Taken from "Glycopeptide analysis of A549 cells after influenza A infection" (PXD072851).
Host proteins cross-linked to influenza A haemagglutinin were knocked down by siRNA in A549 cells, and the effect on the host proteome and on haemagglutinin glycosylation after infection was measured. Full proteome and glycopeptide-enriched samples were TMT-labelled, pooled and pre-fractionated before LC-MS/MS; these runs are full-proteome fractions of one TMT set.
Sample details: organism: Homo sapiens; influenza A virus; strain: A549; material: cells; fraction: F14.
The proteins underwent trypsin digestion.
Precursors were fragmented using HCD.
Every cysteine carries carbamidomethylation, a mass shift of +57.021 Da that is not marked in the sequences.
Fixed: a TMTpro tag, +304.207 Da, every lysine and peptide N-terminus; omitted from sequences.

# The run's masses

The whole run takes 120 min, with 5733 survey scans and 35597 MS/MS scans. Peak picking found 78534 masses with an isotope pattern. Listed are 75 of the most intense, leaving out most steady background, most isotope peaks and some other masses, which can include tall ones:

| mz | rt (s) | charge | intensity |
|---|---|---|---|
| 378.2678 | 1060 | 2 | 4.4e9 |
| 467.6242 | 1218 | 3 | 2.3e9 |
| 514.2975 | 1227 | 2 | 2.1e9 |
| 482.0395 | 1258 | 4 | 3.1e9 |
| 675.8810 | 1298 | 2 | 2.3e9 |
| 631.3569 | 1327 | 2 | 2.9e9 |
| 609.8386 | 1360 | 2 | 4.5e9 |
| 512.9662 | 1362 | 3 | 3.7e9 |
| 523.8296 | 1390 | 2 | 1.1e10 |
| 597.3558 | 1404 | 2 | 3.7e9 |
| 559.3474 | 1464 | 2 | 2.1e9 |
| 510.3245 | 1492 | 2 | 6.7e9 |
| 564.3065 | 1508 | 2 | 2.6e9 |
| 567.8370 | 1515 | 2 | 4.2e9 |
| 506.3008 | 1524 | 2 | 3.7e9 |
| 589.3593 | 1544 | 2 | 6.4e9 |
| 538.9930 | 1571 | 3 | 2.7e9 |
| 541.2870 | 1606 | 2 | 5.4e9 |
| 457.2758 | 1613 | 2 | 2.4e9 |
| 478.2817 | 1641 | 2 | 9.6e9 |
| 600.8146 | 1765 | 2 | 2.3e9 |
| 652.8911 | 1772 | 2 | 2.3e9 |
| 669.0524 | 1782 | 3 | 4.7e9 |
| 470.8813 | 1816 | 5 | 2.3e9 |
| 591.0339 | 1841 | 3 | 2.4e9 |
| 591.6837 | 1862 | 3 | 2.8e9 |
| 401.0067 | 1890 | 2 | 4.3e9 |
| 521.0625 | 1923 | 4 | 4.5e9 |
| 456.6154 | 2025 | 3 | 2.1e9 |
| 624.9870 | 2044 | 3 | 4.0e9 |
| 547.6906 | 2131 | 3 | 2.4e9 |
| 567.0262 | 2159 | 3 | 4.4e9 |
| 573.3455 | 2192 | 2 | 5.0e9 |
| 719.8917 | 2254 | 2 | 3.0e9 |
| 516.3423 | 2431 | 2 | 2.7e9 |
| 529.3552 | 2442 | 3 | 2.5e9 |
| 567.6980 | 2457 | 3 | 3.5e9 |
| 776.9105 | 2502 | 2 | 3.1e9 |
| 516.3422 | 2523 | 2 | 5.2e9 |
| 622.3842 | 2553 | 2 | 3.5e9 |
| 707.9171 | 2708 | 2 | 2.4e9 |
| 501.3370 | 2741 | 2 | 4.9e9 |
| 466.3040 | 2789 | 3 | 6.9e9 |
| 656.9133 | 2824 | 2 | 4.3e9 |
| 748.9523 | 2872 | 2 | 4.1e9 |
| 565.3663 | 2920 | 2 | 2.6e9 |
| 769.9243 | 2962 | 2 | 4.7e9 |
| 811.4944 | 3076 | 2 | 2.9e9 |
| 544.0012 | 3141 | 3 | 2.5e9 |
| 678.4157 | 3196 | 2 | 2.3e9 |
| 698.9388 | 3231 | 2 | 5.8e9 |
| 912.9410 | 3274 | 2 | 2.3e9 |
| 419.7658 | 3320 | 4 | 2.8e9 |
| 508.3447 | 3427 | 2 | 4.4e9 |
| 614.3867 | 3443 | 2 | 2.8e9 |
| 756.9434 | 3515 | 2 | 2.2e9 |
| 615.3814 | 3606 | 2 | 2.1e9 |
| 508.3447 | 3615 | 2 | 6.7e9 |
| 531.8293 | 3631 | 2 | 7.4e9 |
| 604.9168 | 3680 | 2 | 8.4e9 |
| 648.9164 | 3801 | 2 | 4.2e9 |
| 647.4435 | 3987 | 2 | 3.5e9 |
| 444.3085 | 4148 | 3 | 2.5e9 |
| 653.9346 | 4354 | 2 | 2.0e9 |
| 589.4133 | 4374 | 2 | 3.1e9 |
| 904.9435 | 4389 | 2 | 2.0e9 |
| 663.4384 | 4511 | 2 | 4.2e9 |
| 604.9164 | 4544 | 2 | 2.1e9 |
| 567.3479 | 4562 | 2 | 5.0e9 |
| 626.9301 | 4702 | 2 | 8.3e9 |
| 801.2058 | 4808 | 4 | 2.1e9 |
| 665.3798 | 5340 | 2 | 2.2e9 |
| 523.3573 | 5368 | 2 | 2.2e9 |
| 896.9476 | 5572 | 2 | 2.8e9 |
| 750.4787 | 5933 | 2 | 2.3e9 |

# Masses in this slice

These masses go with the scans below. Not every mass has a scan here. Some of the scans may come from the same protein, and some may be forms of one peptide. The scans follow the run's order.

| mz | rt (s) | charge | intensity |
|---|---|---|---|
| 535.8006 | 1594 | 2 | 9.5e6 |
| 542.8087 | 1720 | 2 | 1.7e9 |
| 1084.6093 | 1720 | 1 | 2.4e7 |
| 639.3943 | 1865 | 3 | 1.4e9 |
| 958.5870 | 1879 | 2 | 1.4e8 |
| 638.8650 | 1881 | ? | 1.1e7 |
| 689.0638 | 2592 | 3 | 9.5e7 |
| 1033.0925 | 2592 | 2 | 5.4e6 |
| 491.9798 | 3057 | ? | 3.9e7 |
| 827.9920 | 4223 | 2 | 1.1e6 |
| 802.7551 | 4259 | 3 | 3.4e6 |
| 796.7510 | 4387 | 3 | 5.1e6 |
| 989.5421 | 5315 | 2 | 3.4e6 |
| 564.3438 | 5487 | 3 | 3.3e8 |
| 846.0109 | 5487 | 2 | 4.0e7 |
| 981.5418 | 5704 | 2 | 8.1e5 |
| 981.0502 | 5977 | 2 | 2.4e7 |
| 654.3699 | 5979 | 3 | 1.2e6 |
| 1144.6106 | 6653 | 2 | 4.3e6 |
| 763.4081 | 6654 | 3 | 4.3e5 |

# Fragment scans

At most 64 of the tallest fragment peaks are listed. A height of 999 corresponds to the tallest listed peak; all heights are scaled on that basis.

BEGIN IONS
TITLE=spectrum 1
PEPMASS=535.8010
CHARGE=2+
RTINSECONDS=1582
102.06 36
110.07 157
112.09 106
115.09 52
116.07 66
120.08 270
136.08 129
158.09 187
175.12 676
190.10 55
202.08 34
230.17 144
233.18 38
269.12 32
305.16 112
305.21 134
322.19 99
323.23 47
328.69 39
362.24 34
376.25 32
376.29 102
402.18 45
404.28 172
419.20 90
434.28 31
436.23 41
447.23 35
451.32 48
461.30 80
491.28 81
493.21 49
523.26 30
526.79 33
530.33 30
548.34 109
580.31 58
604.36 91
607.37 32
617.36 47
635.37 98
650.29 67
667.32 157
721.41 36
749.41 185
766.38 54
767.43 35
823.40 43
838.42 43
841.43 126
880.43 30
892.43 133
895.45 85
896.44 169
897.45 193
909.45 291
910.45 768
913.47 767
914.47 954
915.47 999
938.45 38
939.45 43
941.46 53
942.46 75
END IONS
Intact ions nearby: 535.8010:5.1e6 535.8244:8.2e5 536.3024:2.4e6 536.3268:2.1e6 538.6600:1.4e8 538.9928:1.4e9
Top candidate: VGSSNFR [almost certain, 99%]
Source protein: Keratin, type II cytoskeletal 8 (KRT8, P05787) (or a close relative)
Assignments: 175.12 y1, 120.08 imm F, 158.09 y1-NH3, 749.41 b5, 404.28 b1, 667.32 y6, 305.21 whole tag, 305.16 y2-NH3, 548.34 b3, 112.09 imm R-NH3, 376.29 a1, 322.19 y2, 635.37 b4, 419.20 y3-NH3, 461.30 b2, 650.29 y6-NH3, 617.36 b4-H2O, 436.23 y3, 721.41 a5, 526.79 parent-H2O^2, 607.37 a4, 523.26 y4, 530.33 b3-H2O

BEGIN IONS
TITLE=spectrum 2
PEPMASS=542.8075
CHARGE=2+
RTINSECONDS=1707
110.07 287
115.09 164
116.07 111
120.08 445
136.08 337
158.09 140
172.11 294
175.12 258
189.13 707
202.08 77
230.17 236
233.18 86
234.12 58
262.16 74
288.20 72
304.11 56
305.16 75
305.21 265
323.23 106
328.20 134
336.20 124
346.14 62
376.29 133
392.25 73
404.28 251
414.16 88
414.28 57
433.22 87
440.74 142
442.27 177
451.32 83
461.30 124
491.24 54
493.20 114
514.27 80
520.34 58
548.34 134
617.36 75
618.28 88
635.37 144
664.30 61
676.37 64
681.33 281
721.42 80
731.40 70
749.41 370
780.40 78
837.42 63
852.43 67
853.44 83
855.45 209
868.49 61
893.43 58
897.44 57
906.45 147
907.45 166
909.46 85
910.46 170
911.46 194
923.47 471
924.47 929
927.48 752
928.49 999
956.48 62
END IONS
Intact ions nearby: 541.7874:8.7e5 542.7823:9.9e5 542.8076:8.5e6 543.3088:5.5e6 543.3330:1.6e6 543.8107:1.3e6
Relative to scan 1, this peptide measures about 14.01 Da heavier. Recurring here: that scan's b1, b2, b3, b4 and b5. Shifted by that mass: scan 1's y1 to 189.13, y2 to 336.20, y6 to 681.33.
Top candidate: VGSSNFR(me) [highly likely, 90%]
Source protein: Keratin, type II cytoskeletal 8 (KRT8, P05787) (or a close relative)
Assignments: 189.13 y1, 120.08 imm F, 749.41 b5, 172.11 y1-NH3, 681.33 y6, 305.21 whole tag, 404.28 b1, 635.37 b4, 548.34 b3, 376.29 a1, 336.20 y2, 461.30 b2, 433.22 y3-NH3, 721.42 a5, 617.36 b4-H2O, 731.40 b5-H2O, 346.14 internal GSSN, 664.30 y6-NH3, 520.34 a3

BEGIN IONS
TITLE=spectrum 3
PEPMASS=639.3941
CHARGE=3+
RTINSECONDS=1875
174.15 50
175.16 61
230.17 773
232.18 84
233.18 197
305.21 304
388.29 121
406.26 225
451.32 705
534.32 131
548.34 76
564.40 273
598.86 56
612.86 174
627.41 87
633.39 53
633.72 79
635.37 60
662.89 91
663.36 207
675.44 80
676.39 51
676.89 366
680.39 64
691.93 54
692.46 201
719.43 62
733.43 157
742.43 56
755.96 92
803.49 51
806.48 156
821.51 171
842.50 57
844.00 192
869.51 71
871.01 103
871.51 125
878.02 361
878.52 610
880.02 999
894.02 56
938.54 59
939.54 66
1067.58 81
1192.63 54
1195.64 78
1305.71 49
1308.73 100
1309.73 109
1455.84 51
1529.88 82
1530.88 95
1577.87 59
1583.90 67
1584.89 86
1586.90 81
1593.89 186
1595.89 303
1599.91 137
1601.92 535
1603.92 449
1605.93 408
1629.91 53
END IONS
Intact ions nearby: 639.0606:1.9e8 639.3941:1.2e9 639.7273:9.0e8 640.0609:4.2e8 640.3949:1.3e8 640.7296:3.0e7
Top candidate: TQEKEQIK [almost certain, 99%]
Source protein: Keratin, type II cytoskeletal 8 (KRT8, P05787) (or a close relative)
Assignments: 451.32 y1, 676.89 b6^2, 305.21 whole tag, 564.40 y2, 406.26 b1, 663.36 b3, 692.46 y3, 612.86 b5^2, 821.51 y4, 733.43 b7^2, 534.32 b2, 755.96 y7^2, 627.41 y5^2, 675.44 y3-NH3, 633.72 parent-NH3^3, 548.34 b4^2, 635.37 a3, 691.93 y6^2, 633.39 parent-H2O^3, 803.49 y4-H2O

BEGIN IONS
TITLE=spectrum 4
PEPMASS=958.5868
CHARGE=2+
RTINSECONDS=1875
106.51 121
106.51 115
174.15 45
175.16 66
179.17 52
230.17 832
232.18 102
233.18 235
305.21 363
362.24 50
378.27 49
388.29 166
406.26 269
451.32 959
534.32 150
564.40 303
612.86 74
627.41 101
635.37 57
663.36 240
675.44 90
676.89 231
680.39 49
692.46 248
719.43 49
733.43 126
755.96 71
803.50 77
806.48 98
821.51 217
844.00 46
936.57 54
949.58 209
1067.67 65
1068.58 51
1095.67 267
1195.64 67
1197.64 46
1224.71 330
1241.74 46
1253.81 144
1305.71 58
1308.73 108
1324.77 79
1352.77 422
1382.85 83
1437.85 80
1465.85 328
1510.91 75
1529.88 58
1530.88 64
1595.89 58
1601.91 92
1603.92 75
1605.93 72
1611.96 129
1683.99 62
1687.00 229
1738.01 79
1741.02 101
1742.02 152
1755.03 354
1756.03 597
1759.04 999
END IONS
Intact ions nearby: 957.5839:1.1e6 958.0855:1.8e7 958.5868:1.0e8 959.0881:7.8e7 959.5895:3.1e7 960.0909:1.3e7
Same neutral mass as scan 3, in a different charge state and at about the same time. The peaks in common include that scan's b6^2, b7^2, y1, y2, y3, y4, y5^2 and y7^2.
Top candidate: TQEKEQIK [almost certain, 99%]
Source protein: Keratin, type II cytoskeletal 8 (KRT8, P05787) (or a close relative)
Assignments: 451.32 y1, 1352.77 b6, 305.21 whole tag, 1224.71 b5, 1465.85 b7, 564.40 y2, 406.26 b1, 1095.67 b4, 692.46 y3, 663.36 b3, 676.89 b6^2, 821.51 y4, 949.58 parent-H2O^2, 534.32 b2, 1253.81 y5, 733.43 b7^2, 627.41 y5^2, 675.44 y3-NH3, 1382.85 y6, 1437.85 a7, 1324.77 a6, 803.50 y4-H2O, 1510.91 y7, 612.86 b5^2, 755.96 y7^2, 1067.67 a4, 635.37 a3, 378.27 a1

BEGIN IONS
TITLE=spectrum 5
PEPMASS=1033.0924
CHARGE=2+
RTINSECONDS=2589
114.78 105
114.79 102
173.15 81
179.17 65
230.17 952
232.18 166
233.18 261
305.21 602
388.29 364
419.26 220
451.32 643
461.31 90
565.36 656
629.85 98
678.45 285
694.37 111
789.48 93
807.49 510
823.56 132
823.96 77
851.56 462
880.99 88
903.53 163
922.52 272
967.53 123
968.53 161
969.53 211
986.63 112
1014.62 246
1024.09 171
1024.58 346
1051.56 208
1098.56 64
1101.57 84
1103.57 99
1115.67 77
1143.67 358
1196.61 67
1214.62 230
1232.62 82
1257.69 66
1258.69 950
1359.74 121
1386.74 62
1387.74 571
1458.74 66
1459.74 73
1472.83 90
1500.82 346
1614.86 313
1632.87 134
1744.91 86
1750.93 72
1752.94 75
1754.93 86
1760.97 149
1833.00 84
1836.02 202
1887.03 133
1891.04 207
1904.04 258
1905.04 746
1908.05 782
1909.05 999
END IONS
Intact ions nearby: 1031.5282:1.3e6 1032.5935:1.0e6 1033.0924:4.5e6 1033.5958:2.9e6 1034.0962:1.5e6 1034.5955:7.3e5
Top candidate: NKYEDEINK [almost certain, 99%]
Source protein: Keratin, type II cytoskeletal 8 (KRT8, P05787) (or a close relative)
Assignments: 1258.69 b5, 565.36 y2, 451.32 y1, 305.21 whole tag, 1387.74 b6, 807.49 y4, 851.56 b2, 1143.67 b4, 1024.58 parent-NH3^2, 1500.82 b7, 1614.86 b8, 678.45 y3, 922.52 y5, 1014.62 b3, 1214.62 y7, 419.26 b1, 1051.56 y6, 1024.09 parent-H2O^2, 823.56 a2, 1359.74 a6, 986.63 a3, 694.37 b6^2, 629.85 b5^2, 789.48 y4-H2O, 1472.83 a7, 1115.67 a4, 823.96 y8^2, 1196.61 y7-H2O

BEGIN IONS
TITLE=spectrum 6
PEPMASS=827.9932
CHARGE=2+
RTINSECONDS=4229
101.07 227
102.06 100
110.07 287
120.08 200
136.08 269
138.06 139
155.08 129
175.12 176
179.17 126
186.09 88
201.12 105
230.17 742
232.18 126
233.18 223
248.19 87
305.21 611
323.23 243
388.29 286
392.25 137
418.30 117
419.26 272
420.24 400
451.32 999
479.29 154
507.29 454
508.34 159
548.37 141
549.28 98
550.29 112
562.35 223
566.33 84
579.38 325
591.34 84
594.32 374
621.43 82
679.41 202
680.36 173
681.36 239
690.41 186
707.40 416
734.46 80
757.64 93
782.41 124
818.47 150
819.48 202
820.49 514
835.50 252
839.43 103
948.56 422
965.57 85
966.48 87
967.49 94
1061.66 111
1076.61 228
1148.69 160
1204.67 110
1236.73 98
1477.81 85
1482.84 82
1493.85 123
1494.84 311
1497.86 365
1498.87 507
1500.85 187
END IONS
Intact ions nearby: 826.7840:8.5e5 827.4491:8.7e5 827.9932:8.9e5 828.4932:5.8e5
Top candidate: W(ox)SLLQQQK [highly likely, 90%]
Source protein: Keratin, type II cytoskeletal 8 (KRT8, P05787) (or a close relative)
Assignments: 451.32 y1, 305.21 whole tag, 820.49 b4, 507.29 b1, 948.56 b5, 594.32 b2, 579.38 y2, 835.50 y4, 1076.61 b6, 101.07 imm Q, 562.35 y2-NH3, 819.48 parent-NH3^2, 679.41 a3, 690.41 y3-NH3, 1148.69 y7, 479.29 a1, 818.47 y4-NH3, 1061.66 y6, 1204.67 b7, 566.33 a2

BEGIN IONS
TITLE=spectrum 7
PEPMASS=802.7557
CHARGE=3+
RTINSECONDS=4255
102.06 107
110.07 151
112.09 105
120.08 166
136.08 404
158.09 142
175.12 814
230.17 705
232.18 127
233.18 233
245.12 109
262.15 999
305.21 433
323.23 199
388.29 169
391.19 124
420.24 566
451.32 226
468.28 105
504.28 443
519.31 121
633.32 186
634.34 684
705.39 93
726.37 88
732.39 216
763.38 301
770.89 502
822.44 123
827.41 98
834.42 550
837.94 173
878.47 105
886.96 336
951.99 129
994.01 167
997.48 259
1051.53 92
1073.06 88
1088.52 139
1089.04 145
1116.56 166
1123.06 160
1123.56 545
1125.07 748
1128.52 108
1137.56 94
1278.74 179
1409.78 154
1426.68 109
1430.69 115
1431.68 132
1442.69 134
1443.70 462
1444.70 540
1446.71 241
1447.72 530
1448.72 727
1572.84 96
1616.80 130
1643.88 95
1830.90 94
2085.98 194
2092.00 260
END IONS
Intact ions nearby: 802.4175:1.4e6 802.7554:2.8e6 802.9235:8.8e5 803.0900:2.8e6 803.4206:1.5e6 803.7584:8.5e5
Top candidate: DVDEAYMNKVELESR [almost certain, 99%]
Source protein: Keratin, type II cytoskeletal 8 (KRT8, P05787) (or a close relative)
Assignments: 262.15 y2, 175.12 y1, 634.34 b3, 420.24 b1, 834.42 b5, 504.28 y4, 305.21 whole tag, 136.08 imm Y, 886.96 y12^2, 763.38 b4, 997.48 b6, 732.39 y6, 633.32 y5, 1278.74 y8, 837.94 b9^2, 994.01 y14^2, 1409.78 y9, 158.09 y1-NH3, 951.99 b11^2, 391.19 y3, 822.44 y11^2, 519.31 b2, 245.12 y2-NH3, 1128.52 b7, 102.06 imm E, 112.09 imm R-NH3, 878.47 b10-H2O^2, 1572.84 y10, 1643.88 y11, 705.39 y9^2, 1073.06 b13^2

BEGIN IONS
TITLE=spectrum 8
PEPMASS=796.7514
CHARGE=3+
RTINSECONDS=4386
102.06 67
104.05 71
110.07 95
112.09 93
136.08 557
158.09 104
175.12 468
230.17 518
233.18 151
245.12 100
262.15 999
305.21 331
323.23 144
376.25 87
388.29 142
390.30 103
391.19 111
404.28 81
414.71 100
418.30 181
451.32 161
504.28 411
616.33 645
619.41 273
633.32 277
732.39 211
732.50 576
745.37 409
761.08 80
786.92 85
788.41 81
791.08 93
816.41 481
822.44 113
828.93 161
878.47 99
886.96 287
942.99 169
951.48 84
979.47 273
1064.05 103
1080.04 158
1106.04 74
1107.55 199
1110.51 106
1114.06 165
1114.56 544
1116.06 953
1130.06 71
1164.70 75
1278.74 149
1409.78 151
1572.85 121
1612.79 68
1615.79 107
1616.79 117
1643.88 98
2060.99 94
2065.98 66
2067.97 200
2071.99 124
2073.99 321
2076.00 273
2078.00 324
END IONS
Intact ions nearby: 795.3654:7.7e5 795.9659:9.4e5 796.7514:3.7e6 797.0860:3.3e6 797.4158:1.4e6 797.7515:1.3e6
Top candidate: DVD(-h2o)EAYMNKVELESR [about even, 45%]; D(-h2o)VDEAYMNKVELESR [about even, 45%]
Too few site-determining ions to place the modification firmly.
Source protein: Keratin, type II cytoskeletal 8 (KRT8, P05787) (or a close relative)
Assignments under the best match: 262.15 y2, 616.33 b3, 136.08 imm Y, 816.41 b5, 175.12 y1, 504.28 y4, 745.37 b4, 305.21 whole tag, 886.96 y12^2, 633.32 y5, 979.47 b6, 732.39 y6, 942.99 b11^2, 828.93 b9^2, 1409.78 y9, 1278.74 y8, 1572.85 y10, 822.44 y11^2, 391.19 y3, 1110.51 b7, 158.09 y1-NH3, 1064.05 b13^2, 245.12 y2-NH3, 878.47 b10^2, 1643.88 y11, 791.08 parent-NH3^3, 112.09 imm R-NH3, 786.92 y10^2, 951.48 a6, 788.41 a5, 1164.70 y7, 104.05 imm M, 102.06 imm E

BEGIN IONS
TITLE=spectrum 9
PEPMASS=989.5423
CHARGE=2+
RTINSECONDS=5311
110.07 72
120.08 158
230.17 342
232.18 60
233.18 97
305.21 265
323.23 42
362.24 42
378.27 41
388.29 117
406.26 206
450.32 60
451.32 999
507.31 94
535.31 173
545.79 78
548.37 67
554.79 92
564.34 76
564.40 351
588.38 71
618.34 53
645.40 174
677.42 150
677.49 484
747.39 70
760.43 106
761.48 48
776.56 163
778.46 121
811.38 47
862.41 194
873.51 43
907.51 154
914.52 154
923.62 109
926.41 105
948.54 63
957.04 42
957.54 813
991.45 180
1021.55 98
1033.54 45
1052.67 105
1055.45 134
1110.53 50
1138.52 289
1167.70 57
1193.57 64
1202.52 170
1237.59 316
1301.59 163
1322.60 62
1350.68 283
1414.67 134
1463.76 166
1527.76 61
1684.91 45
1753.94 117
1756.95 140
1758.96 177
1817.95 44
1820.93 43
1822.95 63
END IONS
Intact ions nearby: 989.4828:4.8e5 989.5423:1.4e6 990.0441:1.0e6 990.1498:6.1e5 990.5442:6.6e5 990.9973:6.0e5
Top candidate: TEM(ox)EN(deam)EFVLIK [almost certain, 99%]
Source protein: Keratin, type II cytoskeletal 8 (KRT8, P05787) (or a close relative)
Assignments: 451.32 y1, 957.54 parent-CH4SO^2, 677.49 y3, 564.40 y2, 1237.59 b8-CH4SO, 1138.52 b7-CH4SO, 1350.68 b9-CH4SO, 305.21 whole tag, 406.26 b1, 862.41 b5-CH4SO, 991.45 b6-CH4SO, 535.31 b2, 1202.52 b7, 1463.76 b10-CH4SO, 776.56 y4, 1301.59 b8, 120.08 imm F, 1055.45 b6, 1414.67 b9, 923.62 y5, 1052.67 y6, 926.41 b5, 507.31 a2, 747.39 b4-CH4SO, 1527.76 b10, 1167.70 y7, 618.34 b3-CH4SO, 811.38 b4, 378.27 a1

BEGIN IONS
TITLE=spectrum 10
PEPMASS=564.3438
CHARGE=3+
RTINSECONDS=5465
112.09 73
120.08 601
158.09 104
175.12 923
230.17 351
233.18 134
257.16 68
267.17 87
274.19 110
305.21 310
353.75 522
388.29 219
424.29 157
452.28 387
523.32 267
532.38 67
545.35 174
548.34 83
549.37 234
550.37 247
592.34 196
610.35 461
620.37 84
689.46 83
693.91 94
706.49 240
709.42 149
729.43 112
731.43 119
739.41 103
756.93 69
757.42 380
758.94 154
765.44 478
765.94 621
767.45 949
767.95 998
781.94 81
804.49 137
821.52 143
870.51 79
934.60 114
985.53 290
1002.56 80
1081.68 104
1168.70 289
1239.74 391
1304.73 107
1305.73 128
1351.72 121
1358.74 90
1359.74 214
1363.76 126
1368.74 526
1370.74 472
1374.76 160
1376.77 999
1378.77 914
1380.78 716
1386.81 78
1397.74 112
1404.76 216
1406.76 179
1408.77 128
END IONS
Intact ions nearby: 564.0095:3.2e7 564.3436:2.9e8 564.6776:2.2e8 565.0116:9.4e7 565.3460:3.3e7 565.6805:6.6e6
Top candidate: FASFIDKVR [almost certain, 99%]
Source protein: Keratin, type II cytoskeletal 8 (KRT8, P05787) (or a close relative)
Assignments: 175.12 y1, 120.08 imm F, 353.75 y3^2, 610.35 b3, 1239.74 y8, 452.28 b1, 757.42 b4, 305.21 whole tag, 985.53 b6, 1168.70 y7, 523.32 b2, 706.49 y3, 592.34 b3-H2O, 424.29 a1, 709.42 b7^2, 821.52 y4, 804.49 y4-NH3, 934.60 y5, 729.43 a4, 274.19 y2, 158.09 y1-NH3, 1081.68 y6, 739.41 b4-H2O, 620.37 y8^2, 689.46 y3-NH3, 870.51 b5, 112.09 imm R-NH3, 257.16 y2-NH3

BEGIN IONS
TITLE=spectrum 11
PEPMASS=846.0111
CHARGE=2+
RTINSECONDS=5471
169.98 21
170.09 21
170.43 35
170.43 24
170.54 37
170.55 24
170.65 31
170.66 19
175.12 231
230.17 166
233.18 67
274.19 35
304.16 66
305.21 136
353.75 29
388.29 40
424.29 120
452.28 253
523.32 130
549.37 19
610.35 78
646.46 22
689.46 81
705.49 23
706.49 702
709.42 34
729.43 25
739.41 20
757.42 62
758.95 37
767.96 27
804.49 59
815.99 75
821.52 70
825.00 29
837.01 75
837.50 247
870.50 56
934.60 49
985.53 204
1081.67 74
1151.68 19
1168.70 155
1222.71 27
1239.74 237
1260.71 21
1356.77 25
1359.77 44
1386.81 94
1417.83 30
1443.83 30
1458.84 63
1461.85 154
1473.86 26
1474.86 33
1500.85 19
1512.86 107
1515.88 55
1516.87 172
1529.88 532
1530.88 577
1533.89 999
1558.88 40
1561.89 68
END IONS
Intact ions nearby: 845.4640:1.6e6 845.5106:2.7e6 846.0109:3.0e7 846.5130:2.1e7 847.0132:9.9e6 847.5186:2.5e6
Same neutral mass as scan 10, at another charge and at about the same time. Recurring here: scan 10's y1, y2, y3, y4, y5, y6, y7 and y8.
Top candidate: FASFIDKVR [almost certain, 99%]
Source protein: Keratin, type II cytoskeletal 8 (KRT8, P05787) (or a close relative)
Assignments: 706.49 y3, 452.28 b1, 837.50 parent-NH3^2, 1239.74 y8, 175.12 y1, 985.53 b6, 1168.70 y7, 305.21 whole tag, 523.32 b2, 424.29 a1, 689.46 y3-NH3, 610.35 b3, 837.01 parent-H2O^2, 1081.67 y6, 821.52 y4, 757.42 b4, 804.49 y4-NH3, 870.50 b5, 934.60 y5, 758.95 b8^2, 274.19 y2, 709.42 b7^2, 1417.83 b7, 1222.71 y8-NH3, 729.43 a4, 739.41 b4-H2O, 1151.68 y7-NH3

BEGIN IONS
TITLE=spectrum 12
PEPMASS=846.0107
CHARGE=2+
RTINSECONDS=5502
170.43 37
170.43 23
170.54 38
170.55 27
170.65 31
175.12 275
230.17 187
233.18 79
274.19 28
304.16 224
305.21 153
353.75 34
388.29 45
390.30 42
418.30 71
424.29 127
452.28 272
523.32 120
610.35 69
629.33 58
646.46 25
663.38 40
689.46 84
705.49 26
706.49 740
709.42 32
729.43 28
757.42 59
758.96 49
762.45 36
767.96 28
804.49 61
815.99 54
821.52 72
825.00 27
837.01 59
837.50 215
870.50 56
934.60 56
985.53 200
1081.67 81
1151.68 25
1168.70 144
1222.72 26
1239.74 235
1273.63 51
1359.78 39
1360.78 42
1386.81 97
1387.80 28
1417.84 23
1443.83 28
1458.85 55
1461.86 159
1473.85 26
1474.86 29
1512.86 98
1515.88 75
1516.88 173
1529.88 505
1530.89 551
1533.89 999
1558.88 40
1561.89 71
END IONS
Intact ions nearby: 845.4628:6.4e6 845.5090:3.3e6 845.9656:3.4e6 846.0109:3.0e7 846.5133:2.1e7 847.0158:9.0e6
Same precursor as scan 11. The peaks in common include scan 11's y1, y2, y3, y4, y5, y6, y7 and y8.
Top candidate: FASFIDKVR [almost certain, 99%]
Source protein: Keratin, type II cytoskeletal 8 (KRT8, P05787) (or a close relative)
Assignments: 706.49 y3, 175.12 y1, 452.28 b1, 1239.74 y8, 837.50 parent-NH3^2, 985.53 b6, 305.21 whole tag, 1168.70 y7, 424.29 a1, 523.32 b2, 689.46 y3-NH3, 1081.67 y6, 821.52 y4, 610.35 b3, 804.49 y4-NH3, 837.01 parent-H2O^2, 757.42 b4, 934.60 y5, 870.50 b5, 758.96 b8^2, 709.42 b7^2, 274.19 y2, 729.43 a4, 1222.72 y8-NH3, 1151.68 y7-NH3, 1417.84 b7

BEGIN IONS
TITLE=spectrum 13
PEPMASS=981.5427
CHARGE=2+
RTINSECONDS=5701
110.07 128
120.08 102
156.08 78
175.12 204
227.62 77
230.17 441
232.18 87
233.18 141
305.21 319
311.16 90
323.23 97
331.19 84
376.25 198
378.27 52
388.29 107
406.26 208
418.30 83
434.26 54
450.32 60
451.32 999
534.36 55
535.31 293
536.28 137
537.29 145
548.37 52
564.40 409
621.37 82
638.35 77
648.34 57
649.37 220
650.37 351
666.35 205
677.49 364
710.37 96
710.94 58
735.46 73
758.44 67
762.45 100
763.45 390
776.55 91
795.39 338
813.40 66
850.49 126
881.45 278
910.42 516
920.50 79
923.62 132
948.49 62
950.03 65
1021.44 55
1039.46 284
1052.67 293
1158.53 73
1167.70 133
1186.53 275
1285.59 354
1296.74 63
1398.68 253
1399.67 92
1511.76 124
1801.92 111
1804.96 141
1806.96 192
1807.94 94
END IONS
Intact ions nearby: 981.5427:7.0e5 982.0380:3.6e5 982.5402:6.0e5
Compared with scan 9, this peptide measures about 16.00 Da lighter. The peaks in common include scan 9's b2, y1, y2, y3, y4, y5, y6 and y7. Moved by the same mass: scan 9's b4 to 795.39, b5 to 910.42, b6 to 1039.46, b7 to 1186.53, b8 to 1285.59.
Top candidate: TEMEN(deam)EFVLIK [almost certain, 99%]
Source protein: Keratin, type II cytoskeletal 8 (KRT8, P05787) (or a close relative)
Assignments: 451.32 y1, 910.42 b5, 564.40 y2, 677.49 y3, 1285.59 b8, 795.39 b4, 305.21 whole tag, 535.31 b2, 1052.67 y6, 1039.46 b6, 1186.53 b7, 1398.68 b9, 406.26 b1, 666.35 b3, 1167.70 y7, 923.62 y5, 1511.76 b10, 120.08 imm F, 776.55 y4, 638.35 a3, 1158.53 a7, 1296.74 y8, 648.34 b3-H2O, 1021.44 b6-H2O, 378.27 a1

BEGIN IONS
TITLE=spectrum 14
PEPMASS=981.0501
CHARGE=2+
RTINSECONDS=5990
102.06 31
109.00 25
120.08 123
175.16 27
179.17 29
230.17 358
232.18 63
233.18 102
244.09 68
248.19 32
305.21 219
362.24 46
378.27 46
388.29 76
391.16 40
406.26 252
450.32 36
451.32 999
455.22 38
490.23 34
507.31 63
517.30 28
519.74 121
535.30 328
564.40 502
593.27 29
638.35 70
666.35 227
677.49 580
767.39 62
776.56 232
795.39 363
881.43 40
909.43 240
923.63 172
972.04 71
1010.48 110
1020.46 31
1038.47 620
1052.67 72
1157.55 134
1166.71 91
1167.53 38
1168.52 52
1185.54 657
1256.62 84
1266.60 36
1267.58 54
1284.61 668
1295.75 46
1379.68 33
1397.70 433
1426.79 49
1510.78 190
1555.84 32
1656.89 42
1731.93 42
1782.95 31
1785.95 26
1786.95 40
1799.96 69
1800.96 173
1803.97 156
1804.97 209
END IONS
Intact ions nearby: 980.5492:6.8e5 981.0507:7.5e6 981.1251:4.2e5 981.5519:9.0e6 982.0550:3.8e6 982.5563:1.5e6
Compared with scan 13, the neutral mass is about 0.99 Da lighter. The peaks in common include scan 13's b3, b4, y1, y2, y3, y4, y5 and y6. Shifted by that mass: that scan's b5 to 909.43, b6 to 1038.47, b7 to 1185.54, b8 to 1284.61, b9 to 1397.70.
Top candidate: TEMENEFVLIK [almost certain, 99%]
Source protein: Keratin, type II cytoskeletal 8 (KRT8, P05787) (or a close relative)
Assignments: 451.32 y1, 1284.61 b8, 1185.54 b7, 1038.47 b6, 677.49 y3, 564.40 y2, 1397.70 b9, 795.39 b4, 535.30 b2, 406.26 b1, 909.43 b5, 776.56 y4, 666.35 b3, 305.21 whole tag, 1510.78 b10, 923.63 y5, 1157.55 a7, 120.08 imm F, 1010.48 a6, 1166.71 y7, 1256.62 a8, 1052.67 y6, 972.04 parent-H2O^2, 638.35 a3, 244.09 internal EN, 507.31 a2, 767.39 a4, 1267.58 b8-NH3, 1168.52 b7-NH3, 1426.79 y9, 1295.75 y8, 378.27 a1, 881.43 a5, 391.16 internal NEF, 1167.53 b7-H2O, 1266.60 b8-H2O, 490.23 internal NEFV, 1379.68 b9-H2O, 1555.84 y10, 1020.46 b6-H2O, 102.06 imm E, 517.30 b2-H2O

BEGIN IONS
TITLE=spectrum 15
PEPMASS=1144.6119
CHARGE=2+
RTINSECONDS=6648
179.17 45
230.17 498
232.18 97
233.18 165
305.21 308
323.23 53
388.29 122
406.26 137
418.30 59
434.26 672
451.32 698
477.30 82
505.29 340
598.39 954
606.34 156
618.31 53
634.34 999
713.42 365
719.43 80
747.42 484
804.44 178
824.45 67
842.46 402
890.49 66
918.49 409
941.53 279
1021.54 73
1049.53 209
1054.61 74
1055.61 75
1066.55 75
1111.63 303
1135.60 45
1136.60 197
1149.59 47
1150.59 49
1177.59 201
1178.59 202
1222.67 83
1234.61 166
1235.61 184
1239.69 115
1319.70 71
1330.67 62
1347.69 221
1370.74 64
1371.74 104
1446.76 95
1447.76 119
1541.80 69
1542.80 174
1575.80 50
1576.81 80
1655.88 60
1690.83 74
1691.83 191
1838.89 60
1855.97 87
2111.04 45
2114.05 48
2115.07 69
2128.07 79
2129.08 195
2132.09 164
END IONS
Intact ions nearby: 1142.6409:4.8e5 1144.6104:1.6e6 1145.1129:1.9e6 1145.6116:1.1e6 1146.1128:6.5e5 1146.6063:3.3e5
Top candidate: EAELGNMQGLVEDFK [almost certain, 99%]
Source protein: Keratin, type II cytoskeletal 8 (KRT8, P05787) (or a close relative)
Assignments: 634.34 b3, 598.39 y2, 451.32 y1, 434.26 b1, 747.42 b4, 918.49 b6, 842.46 y4, 713.42 y3, 505.29 b2, 305.21 whole tag, 1111.63 y7, 941.53 y5, 1347.69 b10, 1049.53 b7, 1178.59 b8 iso1, 1177.59 b8, 1235.61 b9 iso1, 804.44 b5, 1234.61 b9, 606.34 a3, 406.26 a1, 1447.76 b11 iso1, 1239.69 y8, 1371.74 y9 iso1, 1446.76 b11, 1222.67 y8-NH3, 477.30 a2, 719.43 a4, 1576.81 b12 iso1, 1055.61 y6 iso1, 1690.83 b13, 1054.61 y6, 1021.54 a7, 1319.70 a10, 1541.80 y11, 824.45 y4-H2O, 890.49 a6, 1370.74 y9, 1330.67 b10-NH3, 1575.80 b12, 1150.59 a8 iso1, 1149.59 a8, 1135.60 parent-H2O^2

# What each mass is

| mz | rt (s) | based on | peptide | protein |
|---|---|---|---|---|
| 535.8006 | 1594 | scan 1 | VGSSNFR | KRT8 (or a close relative) |
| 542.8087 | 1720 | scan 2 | VGSSNFR(me) | KRT8 (or a close relative) |
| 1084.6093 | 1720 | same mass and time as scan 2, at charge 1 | VGSSNFR(me) | KRT8 (or a close relative) |
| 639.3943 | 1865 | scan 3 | TQEKEQIK | KRT8 (or a close relative) |
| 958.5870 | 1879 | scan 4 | TQEKEQIK | KRT8 (or a close relative) |
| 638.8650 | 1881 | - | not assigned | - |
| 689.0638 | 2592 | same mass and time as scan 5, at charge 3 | NKYEDEINK | KRT8 (or a close relative) |
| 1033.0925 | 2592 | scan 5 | NKYEDEINK | KRT8 (or a close relative) |
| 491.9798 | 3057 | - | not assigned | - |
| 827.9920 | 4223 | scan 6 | W(ox)SLLQQQK | KRT8 (or a close relative) |
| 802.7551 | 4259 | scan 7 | DVDEAYMNKVELESR | KRT8 (or a close relative) |
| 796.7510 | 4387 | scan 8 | DVD(-h2o)EAYMNKVELESR (site uncertain) | KRT8 (or a close relative) |
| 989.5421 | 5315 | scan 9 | TEM(ox)EN(deam)EFVLIK | KRT8 (or a close relative) |
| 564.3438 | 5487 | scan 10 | FASFIDKVR | KRT8 (or a close relative) |
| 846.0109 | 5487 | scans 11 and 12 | FASFIDKVR | KRT8 (or a close relative) |
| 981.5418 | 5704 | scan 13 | TEMEN(deam)EFVLIK | KRT8 (or a close relative) |
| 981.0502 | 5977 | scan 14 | TEMENEFVLIK | KRT8 (or a close relative) |
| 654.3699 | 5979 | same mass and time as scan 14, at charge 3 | TEMENEFVLIK | KRT8 (or a close relative) |
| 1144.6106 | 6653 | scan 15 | EAELGNMQGLVEDFK | KRT8 (or a close relative) |
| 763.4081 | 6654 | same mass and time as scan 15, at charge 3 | EAELGNMQGLVEDFK | KRT8 (or a close relative) |

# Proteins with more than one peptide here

- Scans 1, 2, 3, 4, 5, 6, 7, 8, 9, 10, 11, 12, 13, 14 and 15: 8 peptides of Keratin, type II cytoskeletal 8 (KRT8, P05787). These scans cover residues 41-47, 89-96, 102-110, 123-130, 162-185, 187-197 and 199-213 of its 483 residues. 2 of the peptides could also come from a close relative.